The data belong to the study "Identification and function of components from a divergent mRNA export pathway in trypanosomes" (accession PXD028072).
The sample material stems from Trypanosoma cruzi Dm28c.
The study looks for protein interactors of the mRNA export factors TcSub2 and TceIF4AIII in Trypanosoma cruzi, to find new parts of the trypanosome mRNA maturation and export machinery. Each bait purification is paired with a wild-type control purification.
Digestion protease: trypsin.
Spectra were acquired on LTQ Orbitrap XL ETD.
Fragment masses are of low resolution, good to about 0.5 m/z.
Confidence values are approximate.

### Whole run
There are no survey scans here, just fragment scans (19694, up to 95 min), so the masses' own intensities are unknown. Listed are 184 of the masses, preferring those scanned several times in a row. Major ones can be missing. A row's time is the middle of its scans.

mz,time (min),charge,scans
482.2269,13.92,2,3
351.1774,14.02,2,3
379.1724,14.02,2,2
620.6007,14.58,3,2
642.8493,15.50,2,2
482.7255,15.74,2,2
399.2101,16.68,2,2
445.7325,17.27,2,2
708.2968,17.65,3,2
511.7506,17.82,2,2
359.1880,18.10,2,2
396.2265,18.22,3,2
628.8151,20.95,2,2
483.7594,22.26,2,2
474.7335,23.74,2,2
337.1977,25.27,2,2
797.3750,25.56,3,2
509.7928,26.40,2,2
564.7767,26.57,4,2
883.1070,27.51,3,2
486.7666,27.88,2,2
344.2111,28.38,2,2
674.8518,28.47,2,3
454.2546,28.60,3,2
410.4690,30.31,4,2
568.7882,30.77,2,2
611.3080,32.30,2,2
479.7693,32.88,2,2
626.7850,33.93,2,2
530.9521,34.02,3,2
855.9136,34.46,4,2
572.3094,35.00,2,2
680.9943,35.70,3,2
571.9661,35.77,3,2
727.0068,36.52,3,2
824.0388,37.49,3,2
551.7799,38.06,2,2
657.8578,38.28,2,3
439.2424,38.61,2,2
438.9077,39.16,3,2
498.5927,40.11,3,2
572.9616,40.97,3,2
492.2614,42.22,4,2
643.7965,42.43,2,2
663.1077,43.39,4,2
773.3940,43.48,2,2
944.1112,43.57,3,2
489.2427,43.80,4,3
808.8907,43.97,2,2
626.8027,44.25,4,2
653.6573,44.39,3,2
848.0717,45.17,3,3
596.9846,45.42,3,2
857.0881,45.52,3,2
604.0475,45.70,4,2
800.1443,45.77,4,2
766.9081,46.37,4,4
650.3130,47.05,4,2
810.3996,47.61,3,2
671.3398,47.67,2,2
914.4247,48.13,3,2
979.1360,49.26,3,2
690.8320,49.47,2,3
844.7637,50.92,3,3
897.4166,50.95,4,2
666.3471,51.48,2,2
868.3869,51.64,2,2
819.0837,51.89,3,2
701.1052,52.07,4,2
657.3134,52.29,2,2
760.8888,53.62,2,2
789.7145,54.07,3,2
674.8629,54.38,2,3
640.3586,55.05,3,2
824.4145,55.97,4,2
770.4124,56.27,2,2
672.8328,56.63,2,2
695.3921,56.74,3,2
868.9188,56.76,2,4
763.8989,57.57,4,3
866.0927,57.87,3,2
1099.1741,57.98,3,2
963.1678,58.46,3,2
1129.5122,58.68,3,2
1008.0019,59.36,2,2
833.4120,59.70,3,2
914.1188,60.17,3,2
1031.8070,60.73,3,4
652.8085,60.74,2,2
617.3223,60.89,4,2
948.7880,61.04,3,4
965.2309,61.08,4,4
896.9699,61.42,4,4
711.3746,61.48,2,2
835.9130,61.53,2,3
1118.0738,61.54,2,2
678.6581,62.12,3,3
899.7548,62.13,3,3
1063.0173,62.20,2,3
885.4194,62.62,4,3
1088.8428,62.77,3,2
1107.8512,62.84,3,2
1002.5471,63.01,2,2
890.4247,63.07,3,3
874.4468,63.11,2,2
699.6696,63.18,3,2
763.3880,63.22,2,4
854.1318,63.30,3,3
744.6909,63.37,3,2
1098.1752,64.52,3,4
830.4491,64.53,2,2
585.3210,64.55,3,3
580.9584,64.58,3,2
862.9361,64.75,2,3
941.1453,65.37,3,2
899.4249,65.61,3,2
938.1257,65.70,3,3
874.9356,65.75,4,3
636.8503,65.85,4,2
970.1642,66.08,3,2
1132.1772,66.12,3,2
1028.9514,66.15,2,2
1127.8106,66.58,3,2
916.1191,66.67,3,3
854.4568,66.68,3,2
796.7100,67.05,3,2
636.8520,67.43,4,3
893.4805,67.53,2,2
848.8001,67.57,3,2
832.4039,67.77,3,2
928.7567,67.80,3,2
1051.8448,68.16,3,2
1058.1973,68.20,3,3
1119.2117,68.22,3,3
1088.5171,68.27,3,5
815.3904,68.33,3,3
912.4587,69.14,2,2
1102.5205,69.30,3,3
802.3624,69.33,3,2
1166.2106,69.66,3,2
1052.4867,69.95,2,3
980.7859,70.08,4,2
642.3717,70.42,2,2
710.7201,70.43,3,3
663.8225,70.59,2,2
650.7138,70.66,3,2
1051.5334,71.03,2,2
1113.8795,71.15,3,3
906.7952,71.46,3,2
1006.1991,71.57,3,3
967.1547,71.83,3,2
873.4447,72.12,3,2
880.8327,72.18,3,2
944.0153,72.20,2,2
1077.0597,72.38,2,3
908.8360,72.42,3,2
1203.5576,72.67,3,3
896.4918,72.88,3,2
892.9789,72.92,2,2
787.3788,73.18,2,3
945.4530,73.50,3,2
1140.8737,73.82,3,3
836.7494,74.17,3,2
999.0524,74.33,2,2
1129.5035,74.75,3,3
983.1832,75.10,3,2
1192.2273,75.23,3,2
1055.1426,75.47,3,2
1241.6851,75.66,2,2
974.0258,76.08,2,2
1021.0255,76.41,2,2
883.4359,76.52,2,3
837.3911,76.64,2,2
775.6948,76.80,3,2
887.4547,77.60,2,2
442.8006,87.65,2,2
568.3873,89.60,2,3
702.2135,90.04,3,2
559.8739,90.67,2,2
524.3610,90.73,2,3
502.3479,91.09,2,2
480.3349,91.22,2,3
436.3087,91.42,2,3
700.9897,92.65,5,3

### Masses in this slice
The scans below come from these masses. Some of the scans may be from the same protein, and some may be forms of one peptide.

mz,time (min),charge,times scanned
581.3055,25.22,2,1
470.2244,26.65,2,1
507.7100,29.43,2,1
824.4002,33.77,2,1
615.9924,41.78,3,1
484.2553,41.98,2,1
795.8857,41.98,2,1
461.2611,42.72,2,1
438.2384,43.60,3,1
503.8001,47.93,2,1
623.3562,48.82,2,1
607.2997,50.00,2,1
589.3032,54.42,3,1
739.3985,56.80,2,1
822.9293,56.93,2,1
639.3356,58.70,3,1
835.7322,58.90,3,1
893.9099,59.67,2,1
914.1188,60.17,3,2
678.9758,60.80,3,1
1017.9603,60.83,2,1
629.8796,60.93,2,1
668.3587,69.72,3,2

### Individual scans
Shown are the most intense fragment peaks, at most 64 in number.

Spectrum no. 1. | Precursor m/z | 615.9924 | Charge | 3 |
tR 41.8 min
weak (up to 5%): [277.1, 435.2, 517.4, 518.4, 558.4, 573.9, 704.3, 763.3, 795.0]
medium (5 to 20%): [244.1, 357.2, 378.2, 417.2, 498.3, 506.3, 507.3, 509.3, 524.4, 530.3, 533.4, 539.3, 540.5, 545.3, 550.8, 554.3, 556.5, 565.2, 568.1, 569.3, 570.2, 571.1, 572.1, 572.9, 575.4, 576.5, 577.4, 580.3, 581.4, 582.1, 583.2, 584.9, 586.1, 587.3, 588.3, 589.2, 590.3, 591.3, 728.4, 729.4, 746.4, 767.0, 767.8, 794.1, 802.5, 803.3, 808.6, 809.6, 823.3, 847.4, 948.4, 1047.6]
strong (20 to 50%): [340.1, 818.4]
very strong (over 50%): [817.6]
Top candidate: VLTGVKPLEDGM(ox)GGDTLK [0.90]
Labelled peaks: y5 at 533.4, b6-NH3 at 581.4, y6 at 590.3, y6+i at 591.3, y15^2 at 767.0, b16^2 at 794.1, b8 at 808.6, b8+i at 809.6, y16^2 at 817.6

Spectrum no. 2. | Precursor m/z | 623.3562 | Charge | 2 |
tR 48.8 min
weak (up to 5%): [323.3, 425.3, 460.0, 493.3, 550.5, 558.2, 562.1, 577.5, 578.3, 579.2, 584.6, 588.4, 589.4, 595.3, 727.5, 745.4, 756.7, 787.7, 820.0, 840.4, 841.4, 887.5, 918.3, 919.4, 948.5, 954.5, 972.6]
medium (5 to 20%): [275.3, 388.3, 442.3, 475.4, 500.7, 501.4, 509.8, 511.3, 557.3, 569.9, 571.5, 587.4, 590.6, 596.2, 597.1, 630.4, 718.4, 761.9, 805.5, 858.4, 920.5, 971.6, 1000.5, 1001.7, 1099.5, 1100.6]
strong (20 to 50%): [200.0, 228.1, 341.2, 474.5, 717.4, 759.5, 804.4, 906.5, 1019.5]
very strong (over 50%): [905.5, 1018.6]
Top candidate: NILTSSEILQK [0.99]
Labelled peaks: a2 at 200.0, b2 at 228.1, y2 at 275.3, b3-H2O at 323.3, b3 at 341.2, y3 at 388.3, b4-NH3 at 425.3, b4 at 442.3, y9-H2O^2 at 500.7, y4 at 501.4, y9^2 at 509.8, b5-H2O at 511.3, y5 at 630.4, y6 at 717.4, y6+i at 718.4, b7-H2O at 727.5, b7 at 745.4, y7 at 804.4, y7+i at 805.5, b8-H2O at 840.4, b8-NH3 at 841.4, b8 at 858.4, y8-H2O at 887.5, y8 at 905.5, y8+i at 906.5, b9-NH3 at 954.5, b9 at 971.6, b9+i at 972.6, y9-H2O at 1000.5, y9-H2O+i at 1001.7, y9 at 1018.6, y9+i at 1019.5, b10 at 1099.5, b10+i at 1100.6

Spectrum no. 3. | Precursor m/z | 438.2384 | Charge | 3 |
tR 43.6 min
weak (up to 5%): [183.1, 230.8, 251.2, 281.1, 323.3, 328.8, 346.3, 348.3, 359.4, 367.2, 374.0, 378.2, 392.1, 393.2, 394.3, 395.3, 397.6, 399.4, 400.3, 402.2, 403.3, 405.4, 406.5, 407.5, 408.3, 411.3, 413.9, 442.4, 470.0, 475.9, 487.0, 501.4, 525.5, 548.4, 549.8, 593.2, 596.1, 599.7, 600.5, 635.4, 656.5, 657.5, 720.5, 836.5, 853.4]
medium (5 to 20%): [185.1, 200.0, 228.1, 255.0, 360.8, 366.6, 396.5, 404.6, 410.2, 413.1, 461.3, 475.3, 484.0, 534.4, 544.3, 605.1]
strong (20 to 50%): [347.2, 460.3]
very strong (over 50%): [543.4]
Top candidate: NLLHDPYLTAR [0.99]
Labelled peaks: a2 at 200.0, y3 at 347.2, y6^2 at 360.8, y4 at 460.3, b8^2 at 484.0, y8^2 at 487.0, b9^2 or y9-H2O^2 at 534.4, y9^2 at 543.4, b5 at 593.2, y6 at 720.5, b7 at 853.4

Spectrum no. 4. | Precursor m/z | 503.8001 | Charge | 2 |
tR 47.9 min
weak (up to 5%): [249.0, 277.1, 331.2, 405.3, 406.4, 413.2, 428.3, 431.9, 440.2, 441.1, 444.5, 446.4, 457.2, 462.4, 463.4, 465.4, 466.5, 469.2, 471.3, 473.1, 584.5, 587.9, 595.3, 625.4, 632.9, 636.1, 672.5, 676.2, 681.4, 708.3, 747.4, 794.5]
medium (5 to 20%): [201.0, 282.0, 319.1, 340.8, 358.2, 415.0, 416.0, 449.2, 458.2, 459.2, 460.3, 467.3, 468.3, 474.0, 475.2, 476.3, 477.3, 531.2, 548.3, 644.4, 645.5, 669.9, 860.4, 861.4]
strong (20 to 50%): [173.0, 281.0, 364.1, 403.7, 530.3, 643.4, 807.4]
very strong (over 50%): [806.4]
Top candidate: SLYIAQALK [0.99]
Labelled peaks: a2 at 173.0, b2 at 201.0, y3 at 331.2, b3 at 364.1, y7^2 at 403.7, a4 at 449.2, y4 at 459.2, b4 at 477.3, y5 at 530.3, y5+i at 531.2, b5 at 548.3, y6 at 643.4, y6+i at 644.4, b6 at 676.2, b7 at 747.4, y7 at 806.4, y7+i at 807.4, b8 at 860.4, b8+i at 861.4

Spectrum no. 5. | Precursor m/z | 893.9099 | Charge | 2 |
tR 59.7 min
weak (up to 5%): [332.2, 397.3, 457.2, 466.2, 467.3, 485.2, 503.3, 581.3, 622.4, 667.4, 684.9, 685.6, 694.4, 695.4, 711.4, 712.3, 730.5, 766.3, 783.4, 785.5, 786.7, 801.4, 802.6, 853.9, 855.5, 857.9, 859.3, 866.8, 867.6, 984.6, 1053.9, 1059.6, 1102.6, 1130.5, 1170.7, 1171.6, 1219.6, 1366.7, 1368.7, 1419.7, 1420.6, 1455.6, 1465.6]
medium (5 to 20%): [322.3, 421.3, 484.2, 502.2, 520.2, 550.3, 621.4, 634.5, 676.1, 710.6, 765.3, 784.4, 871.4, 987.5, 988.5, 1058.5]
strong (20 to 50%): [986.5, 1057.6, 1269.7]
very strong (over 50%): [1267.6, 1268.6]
Top candidate: SDESTPLADSYAEVFR [0.99]
Labelled peaks: y2 at 322.3, b3 at 332.2, y3 at 421.3, b5-H2O at 502.2, b5 at 520.2, y4 at 550.3, y5 at 621.4, y5+i at 622.4, y11^2 at 634.5, y12^2 at 684.9, b7-H2O at 712.3, b7 at 730.5, b8-H2O at 783.4, y6 at 784.4, y6+i at 785.5, b8 at 801.4, b8+i at 802.6, y7 at 871.4, y8 at 986.5, y8+i at 987.5, y9 at 1057.6, y9+i at 1058.5, y10 at 1170.7, y10+i at 1171.6, b12-H2O at 1219.6, y11 at 1267.6, y11+i at 1268.6, b13 at 1366.7, y12 at 1368.7, y13 at 1455.6, b14 at 1465.6

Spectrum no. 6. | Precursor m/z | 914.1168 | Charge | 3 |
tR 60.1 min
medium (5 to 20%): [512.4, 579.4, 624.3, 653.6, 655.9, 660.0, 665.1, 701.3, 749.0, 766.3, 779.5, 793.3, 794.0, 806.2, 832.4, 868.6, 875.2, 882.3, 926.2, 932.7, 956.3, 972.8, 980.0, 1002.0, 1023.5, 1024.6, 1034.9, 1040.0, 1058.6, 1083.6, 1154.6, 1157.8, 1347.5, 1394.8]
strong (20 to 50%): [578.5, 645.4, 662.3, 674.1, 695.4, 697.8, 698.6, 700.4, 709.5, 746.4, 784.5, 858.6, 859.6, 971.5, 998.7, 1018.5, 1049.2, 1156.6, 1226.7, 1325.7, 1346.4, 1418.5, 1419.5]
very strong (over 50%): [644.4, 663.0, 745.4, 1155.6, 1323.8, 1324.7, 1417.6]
Top candidate: SGHGSGFMADAGDGVAPAPSLLTPLTTGR [0.90]
Labelled peaks: y11^2 at 578.5, b14^2 at 624.3, y6 at 644.4, y6+i at 645.4, y14^2 at 697.8, b16-H2O^2 at 700.4, b16^2 at 709.5, y7 at 745.4, y7+i at 746.4, b17-H2O^2 at 749.0, b18-H2O^2 at 784.5, b18^2 at 793.3, b9 at 832.4, y8 at 858.6, y8+i at 859.6, y9 at 971.5, b22^2 at 998.7, b11 at 1018.5, b23-H2O^2 at 1040.0, b23^2 at 1049.2, y10 at 1058.6, y11 at 1155.6, y11+i at 1156.6, y12 at 1226.7, y13 at 1323.8, y13+i at 1324.7, y14 at 1394.8, b16 at 1417.6, b16+i at 1418.5

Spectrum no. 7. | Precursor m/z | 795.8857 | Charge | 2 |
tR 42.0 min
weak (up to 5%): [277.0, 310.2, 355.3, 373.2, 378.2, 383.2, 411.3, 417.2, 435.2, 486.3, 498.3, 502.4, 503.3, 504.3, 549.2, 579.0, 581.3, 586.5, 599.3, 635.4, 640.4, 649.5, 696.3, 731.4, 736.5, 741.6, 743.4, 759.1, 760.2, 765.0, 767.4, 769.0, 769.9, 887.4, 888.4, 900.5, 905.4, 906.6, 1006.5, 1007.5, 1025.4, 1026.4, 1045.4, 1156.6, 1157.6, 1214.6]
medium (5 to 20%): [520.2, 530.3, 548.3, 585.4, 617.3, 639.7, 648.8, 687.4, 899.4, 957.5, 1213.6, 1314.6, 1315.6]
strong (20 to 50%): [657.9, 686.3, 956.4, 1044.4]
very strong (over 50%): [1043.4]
Top candidate: FETGISGNVTSSTYK [0.99]
Labelled peaks: b2 at 277.0, y2 at 310.2, b3 at 378.2, y3 at 411.3, b4-H2O at 417.2, b4 at 435.2, y4 at 498.3, a5 at 520.2, b5-H2O at 530.3, b5 at 548.3, b5+i at 549.2, y5 at 585.4, y5+i at 586.5, b6-H2O at 617.3, b6 at 635.4, y13-H2O^2 at 648.8, y13^2 at 657.9, y6 at 686.3, y6+i at 687.4, y7-H2O at 767.4, b9-H2O at 887.4, y8 at 899.4, y8+i at 900.5, b9 at 905.4, b9+i at 906.6, y9 at 956.4, y9+i at 957.5, b10 at 1006.5, y10-H2O at 1025.4, y10-NH3 at 1026.4, y10 at 1043.4, y10+i at 1044.4, y11 at 1156.6, y11+i at 1157.6, y12 at 1213.6, y12+i at 1214.6, y13 at 1314.6, y13+i at 1315.6

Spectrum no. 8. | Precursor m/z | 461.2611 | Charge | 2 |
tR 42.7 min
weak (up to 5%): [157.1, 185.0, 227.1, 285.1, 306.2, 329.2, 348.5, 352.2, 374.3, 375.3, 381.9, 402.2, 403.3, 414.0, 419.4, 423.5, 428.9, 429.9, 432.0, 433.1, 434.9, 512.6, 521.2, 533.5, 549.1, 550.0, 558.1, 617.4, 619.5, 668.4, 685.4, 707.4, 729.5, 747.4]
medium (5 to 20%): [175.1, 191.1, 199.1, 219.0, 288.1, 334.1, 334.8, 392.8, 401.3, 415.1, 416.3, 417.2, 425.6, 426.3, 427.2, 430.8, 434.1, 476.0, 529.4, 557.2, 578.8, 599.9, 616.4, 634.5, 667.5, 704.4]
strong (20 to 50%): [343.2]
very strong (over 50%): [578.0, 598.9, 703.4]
Top candidate: AFSSQLLR [0.99]
Labelled peaks: y1-H2O at 157.1, y1 at 175.1, a2 at 191.1, b2 at 219.0, y2 or b3-H2O at 288.1, b3 at 306.2, y6-H2O^2 at 343.2, b4-H2O at 375.3, y3 at 401.3, y3+i at 402.2, b5 at 521.2, y4 at 529.4, y5 at 616.4, b6 at 634.5, y6-H2O at 685.4, y6 at 703.4, y6+i at 704.4, b7-H2O at 729.5, b7 at 747.4

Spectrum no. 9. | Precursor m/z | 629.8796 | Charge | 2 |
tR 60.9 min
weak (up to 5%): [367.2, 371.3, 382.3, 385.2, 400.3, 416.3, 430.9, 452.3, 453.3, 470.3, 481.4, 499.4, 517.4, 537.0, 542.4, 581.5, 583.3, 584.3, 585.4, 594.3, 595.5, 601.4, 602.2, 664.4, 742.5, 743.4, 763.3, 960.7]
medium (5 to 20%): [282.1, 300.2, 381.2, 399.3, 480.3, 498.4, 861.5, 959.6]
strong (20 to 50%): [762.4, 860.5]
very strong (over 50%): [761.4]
Top candidate: VSIVVPFTQLR [0.99]
Labelled peaks: b3-H2O at 282.1, b3 at 300.2, a4 at 371.3, b4-H2O at 381.2, b4-H2O+i at 382.3, b4 at 399.3, b4+i at 400.3, y3 at 416.3, y7^2 at 430.9, a5 at 470.3, b5-H2O or y8^2 at 480.3, b5 at 498.4, b5+i at 499.4, y9^2 at 537.0, y5 at 664.4, y6 at 761.4, y6+i at 762.4, y7 at 860.5, y7+i at 861.5, y8 at 959.6, y8+i at 960.7

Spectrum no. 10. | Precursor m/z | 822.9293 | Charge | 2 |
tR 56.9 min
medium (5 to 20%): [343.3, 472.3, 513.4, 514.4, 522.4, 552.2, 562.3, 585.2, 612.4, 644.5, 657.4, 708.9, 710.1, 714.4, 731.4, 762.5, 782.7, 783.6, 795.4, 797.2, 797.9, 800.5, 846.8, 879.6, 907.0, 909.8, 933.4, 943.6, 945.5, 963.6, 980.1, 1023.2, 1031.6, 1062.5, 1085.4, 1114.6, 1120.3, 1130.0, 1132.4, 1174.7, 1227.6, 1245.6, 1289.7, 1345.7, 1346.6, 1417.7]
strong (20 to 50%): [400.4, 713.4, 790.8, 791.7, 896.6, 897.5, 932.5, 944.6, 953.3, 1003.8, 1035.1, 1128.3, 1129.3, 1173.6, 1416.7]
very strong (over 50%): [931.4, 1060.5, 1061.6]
Top candidate: VEAGDIEMSTVLGPVK [0.99]
Labelled peaks: y3 at 343.3, y4 at 400.4, b5 at 472.3, y5 at 513.4, b6 at 585.2, y6 at 612.4, y14^2 at 708.9, y7 at 713.4, y8 at 800.5, y9 at 931.4, y9+i at 932.5, y10 at 1060.5, y10+i at 1061.6, b11-H2O at 1114.6, b11 at 1132.4, y11 at 1173.6, y11+i at 1174.7, b12-H2O at 1227.6, b12 at 1245.6, y13 at 1345.7, y14 at 1416.7, y14+i at 1417.7

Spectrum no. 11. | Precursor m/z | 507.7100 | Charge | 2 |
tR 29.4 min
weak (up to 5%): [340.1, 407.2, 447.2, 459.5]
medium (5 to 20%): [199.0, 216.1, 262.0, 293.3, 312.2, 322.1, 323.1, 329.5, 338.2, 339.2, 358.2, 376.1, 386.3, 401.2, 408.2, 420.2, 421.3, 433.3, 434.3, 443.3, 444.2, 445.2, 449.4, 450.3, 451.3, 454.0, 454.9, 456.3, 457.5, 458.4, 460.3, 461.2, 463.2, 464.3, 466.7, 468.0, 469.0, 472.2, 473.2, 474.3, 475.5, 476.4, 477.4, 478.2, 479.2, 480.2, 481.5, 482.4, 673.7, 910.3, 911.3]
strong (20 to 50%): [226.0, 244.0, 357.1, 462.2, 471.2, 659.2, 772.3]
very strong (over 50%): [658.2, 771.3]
Top candidate: NEIC(cam)C(cam)YR [0.90]
Labelled peaks: a2 at 216.1, b2-H2O at 226.0, b2 at 244.0, y2 at 338.2, b3-H2O at 339.2, b3 at 357.1, b3+i at 358.2, y5^2 at 386.3, y3-H2O at 480.2, y4 at 658.2, y5 at 771.3, y5+i at 772.3

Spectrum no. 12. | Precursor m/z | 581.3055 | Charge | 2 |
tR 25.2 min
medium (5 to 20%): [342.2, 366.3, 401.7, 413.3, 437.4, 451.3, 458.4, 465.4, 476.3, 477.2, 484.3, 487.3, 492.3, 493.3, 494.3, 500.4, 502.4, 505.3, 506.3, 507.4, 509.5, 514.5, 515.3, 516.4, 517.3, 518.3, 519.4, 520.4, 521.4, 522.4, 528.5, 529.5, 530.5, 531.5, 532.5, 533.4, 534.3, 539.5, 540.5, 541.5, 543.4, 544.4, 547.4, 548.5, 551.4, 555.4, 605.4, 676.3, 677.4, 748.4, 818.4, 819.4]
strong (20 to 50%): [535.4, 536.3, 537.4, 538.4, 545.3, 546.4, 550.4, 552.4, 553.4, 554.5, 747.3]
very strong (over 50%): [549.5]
Top candidate: M(ox)RDVAAAAAAAK [0.90]
Labelled peaks: y4-H2O at 342.2, b7^2 at 366.3, b9^2 at 437.4, y6 at 502.4, b4 at 518.3

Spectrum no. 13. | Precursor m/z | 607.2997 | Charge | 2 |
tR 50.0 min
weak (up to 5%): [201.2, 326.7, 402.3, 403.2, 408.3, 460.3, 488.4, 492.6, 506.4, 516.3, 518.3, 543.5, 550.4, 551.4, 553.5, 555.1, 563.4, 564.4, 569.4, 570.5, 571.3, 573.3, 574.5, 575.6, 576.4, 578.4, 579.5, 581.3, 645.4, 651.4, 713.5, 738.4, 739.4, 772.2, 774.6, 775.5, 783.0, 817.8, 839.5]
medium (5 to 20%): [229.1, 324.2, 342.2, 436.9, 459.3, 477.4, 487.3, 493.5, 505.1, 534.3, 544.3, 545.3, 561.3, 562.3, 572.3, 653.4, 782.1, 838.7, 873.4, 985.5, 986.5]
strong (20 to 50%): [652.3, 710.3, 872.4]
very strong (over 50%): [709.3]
Top candidate: EVLYGPFC(cam)TK [0.99]
Labelled peaks: a2 at 201.2, b2 at 229.1, b3-H2O at 324.2, b3 at 342.2, y3 at 408.3, y7^2 at 436.9, a4 at 477.4, b4-H2O at 487.3, b4-H2O+i at 488.4, y8^2 at 493.5, b5-H2O at 544.3, b5-H2O+i at 545.3, b5 at 562.3, y5 at 652.3, y5+i at 653.4, y6 at 709.3, y6+i at 710.3, y7 at 872.4, y7+i at 873.4, y8 at 985.5, y8+i at 986.5

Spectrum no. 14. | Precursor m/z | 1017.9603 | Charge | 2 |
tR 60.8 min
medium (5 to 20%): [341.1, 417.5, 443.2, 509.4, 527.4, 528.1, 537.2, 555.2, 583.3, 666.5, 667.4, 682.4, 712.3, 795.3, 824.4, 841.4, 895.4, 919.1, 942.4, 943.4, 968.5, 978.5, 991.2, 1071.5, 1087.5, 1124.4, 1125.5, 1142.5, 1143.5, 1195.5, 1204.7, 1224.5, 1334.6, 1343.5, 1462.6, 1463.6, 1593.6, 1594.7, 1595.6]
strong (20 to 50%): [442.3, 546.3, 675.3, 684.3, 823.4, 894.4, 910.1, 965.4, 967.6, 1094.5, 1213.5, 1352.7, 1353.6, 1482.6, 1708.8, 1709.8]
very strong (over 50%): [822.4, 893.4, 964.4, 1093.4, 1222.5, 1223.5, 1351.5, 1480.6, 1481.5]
Top candidate: TPQDIEEEEAAFEELER [0.99]
Labelled peaks: b4 at 442.3, b4+i at 443.2, b5-H2O at 537.2, y4 at 546.3, b5 at 555.2, b6-NH3 or y11-H2O^2 at 667.4, y5 at 675.3, b6 at 684.3, b7-H2O at 795.3, y6 at 822.4, y6+i at 823.4, y7 at 893.4, y7+i at 894.4, y15^2 at 919.1, b8 at 942.4, b8+i at 943.4, y8 at 964.4, y8+i at 965.4, y16^2 at 967.6, b9 at 1071.5, y9 at 1093.4, y9+i at 1094.5, b10-H2O at 1124.4, b10 at 1142.5, b10+i at 1143.5, b11-H2O at 1195.5, b11 at 1213.5, y10 at 1222.5, y10+i at 1223.5, y11-NH3 at 1334.6, b12-NH3 at 1343.5, y11 at 1351.5, y11+i at 1352.7, y12-H2O at 1462.6, y12 at 1480.6, y12+i at 1481.5, y13 at 1593.6, y13+i at 1594.7, y14 at 1708.8, y14+i at 1709.8

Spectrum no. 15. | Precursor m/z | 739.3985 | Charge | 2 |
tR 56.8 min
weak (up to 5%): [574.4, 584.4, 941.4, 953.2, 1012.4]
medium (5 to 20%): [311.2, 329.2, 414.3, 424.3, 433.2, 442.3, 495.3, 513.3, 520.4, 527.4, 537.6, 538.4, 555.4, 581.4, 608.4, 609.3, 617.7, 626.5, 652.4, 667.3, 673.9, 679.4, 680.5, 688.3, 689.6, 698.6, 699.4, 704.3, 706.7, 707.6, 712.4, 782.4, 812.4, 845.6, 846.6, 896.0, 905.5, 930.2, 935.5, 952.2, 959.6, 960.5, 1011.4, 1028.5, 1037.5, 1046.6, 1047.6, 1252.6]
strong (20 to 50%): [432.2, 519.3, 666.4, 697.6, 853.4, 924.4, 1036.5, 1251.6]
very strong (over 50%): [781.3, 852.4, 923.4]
Top candidate: LLSQLAADFSPTSK [0.99]
Labelled peaks: b4-H2O at 424.3, y4 at 432.2, y4+i at 433.2, b4 at 442.3, y5 at 519.3, y5+i at 520.4, a5 at 527.4, b5-NH3 at 538.4, b5 at 555.4, b6-H2O at 608.4, b6 or y12^2 at 626.5, y6 at 666.4, y6+i at 667.3, b7-H2O at 679.4, b7 at 697.6, b7+i at 698.6, y7 at 781.3, y7+i at 782.4, b8 at 812.4, y8 at 852.4, y8+i at 853.4, y9-H2O at 905.5, y9 at 923.4, y9+i at 924.4, b9 at 959.6, b9+i at 960.5, b10-H2O at 1028.5, y10 at 1036.5, y10+i at 1037.5, b10 at 1046.6, b10+i at 1047.6, y12 at 1251.6, y12+i at 1252.6

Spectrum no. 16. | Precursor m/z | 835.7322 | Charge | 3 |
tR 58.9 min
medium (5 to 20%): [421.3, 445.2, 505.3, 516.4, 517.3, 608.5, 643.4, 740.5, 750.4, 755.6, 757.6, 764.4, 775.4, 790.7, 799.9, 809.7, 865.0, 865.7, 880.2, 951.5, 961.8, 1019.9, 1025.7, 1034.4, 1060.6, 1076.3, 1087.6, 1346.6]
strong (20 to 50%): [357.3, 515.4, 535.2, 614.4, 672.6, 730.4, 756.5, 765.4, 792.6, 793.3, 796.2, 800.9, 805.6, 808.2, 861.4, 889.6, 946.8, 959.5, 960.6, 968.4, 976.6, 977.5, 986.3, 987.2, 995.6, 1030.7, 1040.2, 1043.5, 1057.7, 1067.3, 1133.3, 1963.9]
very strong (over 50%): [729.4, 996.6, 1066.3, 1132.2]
Top candidate: SYGINPNDPEGAETTMVDVSALPK [0.90]
Labelled peaks: y3 at 357.3, b4 at 421.3, y5 at 515.4, b5 at 535.2, b12^2 at 608.5, y6 at 614.4, y13-H2O^2 or b13^2 at 672.6, y7 at 729.4, b8 at 861.4, b17-H2O^2 or y17^2 at 880.2, b18^2 at 946.8, y9 at 959.5, y9+i at 960.6, y19^2 at 986.3, b19-H2O^2 at 987.2, b20-H2O^2 at 1030.7, y20^2 at 1043.5, y10 at 1060.6, b10 at 1087.6

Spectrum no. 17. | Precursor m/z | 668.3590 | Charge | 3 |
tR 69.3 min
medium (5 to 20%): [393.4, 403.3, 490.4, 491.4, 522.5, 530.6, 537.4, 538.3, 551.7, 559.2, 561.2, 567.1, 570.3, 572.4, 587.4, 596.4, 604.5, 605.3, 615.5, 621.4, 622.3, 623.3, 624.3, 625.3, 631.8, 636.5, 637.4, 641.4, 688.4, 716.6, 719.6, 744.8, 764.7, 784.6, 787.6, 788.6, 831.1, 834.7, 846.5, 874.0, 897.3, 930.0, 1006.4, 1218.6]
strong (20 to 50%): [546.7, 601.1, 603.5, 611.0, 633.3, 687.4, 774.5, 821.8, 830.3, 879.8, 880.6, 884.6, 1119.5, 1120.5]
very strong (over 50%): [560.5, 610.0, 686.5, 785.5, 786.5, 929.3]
Top candidate: DGYFSHLGELVVNNIVVK [0.99]
Labelled peaks: y7^2 at 393.4, b10^2 at 560.5, b5 at 570.3, y5 at 572.4, b11^2 at 610.0, y6 at 686.5, y6+i at 687.4, b13^2 at 716.6, y7 at 785.5, y7+i at 786.5, b15^2 at 830.3, y15^2 at 834.7, b16^2 at 879.8, y8 at 884.6, b17^2 at 929.3, b9 at 1006.4, b10 at 1119.5, b11 at 1218.6

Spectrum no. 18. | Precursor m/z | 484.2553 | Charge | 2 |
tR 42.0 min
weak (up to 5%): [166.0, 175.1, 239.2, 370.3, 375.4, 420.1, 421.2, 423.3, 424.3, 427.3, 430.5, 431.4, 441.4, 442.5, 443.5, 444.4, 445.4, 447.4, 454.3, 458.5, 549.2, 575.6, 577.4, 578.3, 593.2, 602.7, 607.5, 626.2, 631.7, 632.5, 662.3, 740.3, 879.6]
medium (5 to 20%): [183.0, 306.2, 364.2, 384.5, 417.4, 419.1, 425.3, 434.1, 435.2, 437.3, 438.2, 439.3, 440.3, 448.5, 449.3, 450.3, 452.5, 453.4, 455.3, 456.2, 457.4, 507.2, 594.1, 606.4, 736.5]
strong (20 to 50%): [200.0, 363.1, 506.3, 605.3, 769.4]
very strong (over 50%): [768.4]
Top candidate: AQYVSLMR [0.99]
Labelled peaks: y1 at 175.1, b2-NH3 at 183.0, b2 at 200.0, y2 at 306.2, b3 at 363.1, b3+i at 364.2, y3 at 419.1, y4 at 506.3, y4+i at 507.2, b5 at 549.2, y5 at 605.3, y5+i at 606.4, b6 at 662.3, y6 at 768.4, y6+i at 769.4

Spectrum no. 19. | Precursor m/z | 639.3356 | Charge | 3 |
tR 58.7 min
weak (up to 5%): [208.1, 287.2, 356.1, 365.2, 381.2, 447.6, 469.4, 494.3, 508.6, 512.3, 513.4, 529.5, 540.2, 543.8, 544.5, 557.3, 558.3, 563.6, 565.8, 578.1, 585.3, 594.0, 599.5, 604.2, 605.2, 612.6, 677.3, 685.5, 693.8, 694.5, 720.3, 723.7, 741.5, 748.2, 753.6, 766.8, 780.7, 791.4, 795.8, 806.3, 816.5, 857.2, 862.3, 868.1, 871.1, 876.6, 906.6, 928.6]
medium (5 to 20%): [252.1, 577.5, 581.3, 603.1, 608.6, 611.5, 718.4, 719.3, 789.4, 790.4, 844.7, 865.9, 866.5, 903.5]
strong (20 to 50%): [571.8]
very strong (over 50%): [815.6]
Top candidate: GQTPSGAIEFSFISLPHK [0.99]
Labelled peaks: b3 at 287.2, y3 at 381.2, y4 at 494.3, y16-H2O^3 at 571.8, y5 at 581.3, y15^2 at 815.6, y16^2 at 865.9, y8 at 928.6

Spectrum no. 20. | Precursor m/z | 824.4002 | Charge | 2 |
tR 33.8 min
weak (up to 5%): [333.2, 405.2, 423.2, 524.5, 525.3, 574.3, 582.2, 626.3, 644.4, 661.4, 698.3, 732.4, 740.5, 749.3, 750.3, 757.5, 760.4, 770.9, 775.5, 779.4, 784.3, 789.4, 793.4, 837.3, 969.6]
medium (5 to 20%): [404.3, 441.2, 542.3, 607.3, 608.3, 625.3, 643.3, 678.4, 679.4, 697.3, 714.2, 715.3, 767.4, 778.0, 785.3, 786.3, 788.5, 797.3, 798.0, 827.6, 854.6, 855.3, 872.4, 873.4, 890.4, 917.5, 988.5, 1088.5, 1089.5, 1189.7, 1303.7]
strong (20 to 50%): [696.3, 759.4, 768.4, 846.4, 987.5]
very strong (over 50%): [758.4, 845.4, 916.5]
Top candidate: EGGTNTTAASPSGLAGTR [0.99]
Labelled peaks: y3 at 333.2, y4 at 404.3, y4+i at 405.2, y9^2 at 423.2, b5-H2O at 441.2, b6-H2O at 542.3, y6 at 574.3, b7-H2O at 643.3, b8-H2O at 714.2, b8 at 732.4, y8-H2O at 740.5, y8 at 758.4, y8+i at 759.4, b9-H2O at 785.3, y9 at 845.4, y9+i at 846.4, b10-H2O at 872.4, b10 at 890.4, y10 at 916.5, y10+i at 917.5, y11 at 987.5, y11+i at 988.5, y12 at 1088.5, y12+i at 1089.5, y13 at 1189.7, y14 at 1303.7

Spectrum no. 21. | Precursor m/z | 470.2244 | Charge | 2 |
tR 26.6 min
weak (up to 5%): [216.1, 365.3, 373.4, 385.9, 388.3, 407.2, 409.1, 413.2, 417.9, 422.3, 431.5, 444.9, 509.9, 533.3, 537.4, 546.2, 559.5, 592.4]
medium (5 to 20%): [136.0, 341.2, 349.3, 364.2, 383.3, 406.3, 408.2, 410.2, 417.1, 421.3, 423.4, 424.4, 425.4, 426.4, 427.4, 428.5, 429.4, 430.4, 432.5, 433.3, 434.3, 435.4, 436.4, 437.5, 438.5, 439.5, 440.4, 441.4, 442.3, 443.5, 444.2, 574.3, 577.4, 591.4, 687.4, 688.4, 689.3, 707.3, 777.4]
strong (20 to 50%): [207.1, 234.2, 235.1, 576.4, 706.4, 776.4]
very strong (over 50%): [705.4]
Top candidate: YAENIDSK [0.99]
Labelled peaks: a2 at 207.1, y2 at 234.2, b2 at 235.1, y3 at 349.3, b3 at 364.2, b5-NH3 at 574.3, y5 at 576.4, y5+i at 577.4, b5 at 591.4, b5+i at 592.4, y6-H2O at 687.4, y6 at 705.4, y7 at 776.4, y7+i at 777.4

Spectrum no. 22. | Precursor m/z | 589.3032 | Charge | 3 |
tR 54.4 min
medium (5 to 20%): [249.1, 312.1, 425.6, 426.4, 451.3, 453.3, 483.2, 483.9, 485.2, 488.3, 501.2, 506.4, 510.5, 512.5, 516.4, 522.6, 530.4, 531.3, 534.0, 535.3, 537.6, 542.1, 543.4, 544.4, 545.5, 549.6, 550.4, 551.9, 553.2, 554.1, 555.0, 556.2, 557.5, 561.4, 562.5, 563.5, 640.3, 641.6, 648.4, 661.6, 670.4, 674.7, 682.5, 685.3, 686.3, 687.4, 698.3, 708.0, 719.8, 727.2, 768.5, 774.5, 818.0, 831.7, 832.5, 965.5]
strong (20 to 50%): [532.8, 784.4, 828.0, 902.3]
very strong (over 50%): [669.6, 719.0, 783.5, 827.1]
Top candidate: ISEVC(cam)IVDYHVLYR [0.99]
Labelled peaks: b3-H2O at 312.1, y3 at 451.3, y7^2 at 483.2, y8^2 at 532.8, y4 at 550.4, y13^3 at 551.9, y10^2 at 669.6, y5 at 687.4, y11^2 at 719.0, y12^2 at 783.5, y13^2 at 827.1, y6-H2O at 832.5, y7 at 965.5

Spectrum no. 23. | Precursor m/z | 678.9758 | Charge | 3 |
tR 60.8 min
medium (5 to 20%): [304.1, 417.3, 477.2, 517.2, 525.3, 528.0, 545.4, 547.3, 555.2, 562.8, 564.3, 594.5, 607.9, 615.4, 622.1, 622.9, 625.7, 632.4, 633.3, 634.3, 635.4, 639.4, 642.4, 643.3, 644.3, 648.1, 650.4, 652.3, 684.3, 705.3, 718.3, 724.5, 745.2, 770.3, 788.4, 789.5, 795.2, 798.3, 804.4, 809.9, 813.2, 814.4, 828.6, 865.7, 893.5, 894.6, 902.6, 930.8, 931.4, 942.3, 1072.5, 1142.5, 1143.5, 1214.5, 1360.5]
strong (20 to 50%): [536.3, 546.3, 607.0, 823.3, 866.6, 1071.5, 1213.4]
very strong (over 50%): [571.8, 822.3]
The same neutral mass as scan 14, in a different charge state and at about the same time. Shared peaks include that scan's b6, b8, b9, b10, b11, y4, y6 and y7.
Top candidate: TPQDIEEEEAAFEELER [0.99]
Labelled peaks: y2 at 304.1, y3 at 417.3, b9^2 at 536.3, y4 at 546.3, b5 at 555.2, b10-H2O^2 at 562.8, b10^2 at 571.8, b6 at 684.3, b13^2 at 745.2, y13-H2O^2 at 788.4, y6-H2O at 804.4, b14^2 at 809.9, b7 at 813.2, y6 at 822.3, y6+i at 823.3, b15^2 at 866.6, y7 at 893.5, y7+i at 894.6, b16^2 at 930.8, b8 at 942.3, b9 at 1071.5, b9+i at 1072.5, b10 at 1142.5, b10+i at 1143.5, b11 at 1213.4, b11+i at 1214.5, b12 at 1360.5

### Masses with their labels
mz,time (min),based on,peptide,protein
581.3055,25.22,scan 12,M(ox)RDVAAAAAAAK,"N-terminal region of Chorein, a TM vesicle-mediated sorter family protein (A0A2V2XI44)"
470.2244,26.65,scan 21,YAENIDSK,"N-terminal region of Chorein, a TM vesicle-mediated sorter family protein (A0A2V2XI44)"
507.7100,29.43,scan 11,NEIC(cam)C(cam)YR,"a variant or close relative of N-terminal region of Chorein, a TM vesicle-mediated sorter family protein (A0A2V2XI44)"
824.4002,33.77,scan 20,EGGTNTTAASPSGLAGTR,"a variant or close relative of N-terminal region of Chorein, a TM vesicle-mediated sorter family protein (A0A2V2XI44)"
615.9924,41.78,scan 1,VLTGVKPLEDGM(ox)GGDTLK,"a variant or close relative of N-terminal region of Chorein, a TM vesicle-mediated sorter family protein (A0A2V2XI44)"
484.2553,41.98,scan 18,AQYVSLMR,"N-terminal region of Chorein, a TM vesicle-mediated sorter family protein (A0A2V2XI44)"
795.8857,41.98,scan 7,FETGISGNVTSSTYK,"a variant or close relative of N-terminal region of Chorein, a TM vesicle-mediated sorter family protein (A0A2V2XI44)"
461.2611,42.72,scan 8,AFSSQLLR,"a variant or close relative of N-terminal region of Chorein, a TM vesicle-mediated sorter family protein (A0A2V2XI44)"
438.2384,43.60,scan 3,NLLHDPYLTAR,"N-terminal region of Chorein, a TM vesicle-mediated sorter family protein (A0A2V2XI44)"
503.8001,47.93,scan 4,SLYIAQALK,"a variant or close relative of N-terminal region of Chorein, a TM vesicle-mediated sorter family protein (A0A2V2XI44)"
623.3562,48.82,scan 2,NILTSSEILQK,"a variant or close relative of N-terminal region of Chorein, a TM vesicle-mediated sorter family protein (A0A2V2XI44)"
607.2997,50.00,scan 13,EVLYGPFC(cam)TK,"a variant or close relative of N-terminal region of Chorein, a TM vesicle-mediated sorter family protein (A0A2V2XI44)"
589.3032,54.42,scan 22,ISEVC(cam)IVDYHVLYR,"N-terminal region of Chorein, a TM vesicle-mediated sorter family protein (A0A2V2XI44)"
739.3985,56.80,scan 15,LLSQLAADFSPTSK,"a variant or close relative of N-terminal region of Chorein, a TM vesicle-mediated sorter family protein (A0A2V2XI44)"
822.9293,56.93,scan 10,VEAGDIEMSTVLGPVK,"N-terminal region of Chorein, a TM vesicle-mediated sorter family protein (A0A2V2XI44)"
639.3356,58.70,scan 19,GQTPSGAIEFSFISLPHK,"a variant or close relative of N-terminal region of Chorein, a TM vesicle-mediated sorter family protein (A0A2V2XI44)"
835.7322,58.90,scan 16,SYGINPNDPEGAETTMVDVSALPK,"N-terminal region of Chorein, a TM vesicle-mediated sorter family protein (A0A2V2XI44)"
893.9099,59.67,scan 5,SDESTPLADSYAEVFR,"a variant or close relative of N-terminal region of Chorein, a TM vesicle-mediated sorter family protein (A0A2V2XI44)"
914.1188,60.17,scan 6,SGHGSGFMADAGDGVAPAPSLLTPLTTGR,"a variant or close relative of N-terminal region of Chorein, a TM vesicle-mediated sorter family protein (A0A2V2XI44)"
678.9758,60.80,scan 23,TPQDIEEEEAAFEELER,"N-terminal region of Chorein, a TM vesicle-mediated sorter family protein (A0A2V2XI44)"
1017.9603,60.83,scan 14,TPQDIEEEEAAFEELER,"N-terminal region of Chorein, a TM vesicle-mediated sorter family protein (A0A2V2XI44)"
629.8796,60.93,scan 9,VSIVVPFTQLR,"N-terminal region of Chorein, a TM vesicle-mediated sorter family protein (A0A2V2XI44)"
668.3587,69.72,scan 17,DGYFSHLGELVVNNIVVK,"N-terminal region of Chorein, a TM vesicle-mediated sorter family protein (A0A2V2XI44)"

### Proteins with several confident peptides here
- Scans 1, 2, 3, 4, 5, 6, 7, 8, 9, 10, 11, 12, 13, 14, 15, 16, 17, 18, 19, 20, 21, 22 and 23: 22 peptides of N-terminal region of Chorein, a TM vesicle-mediated sorter family protein (C3747_6g529, A0A2V2XI44) or of its close relatives.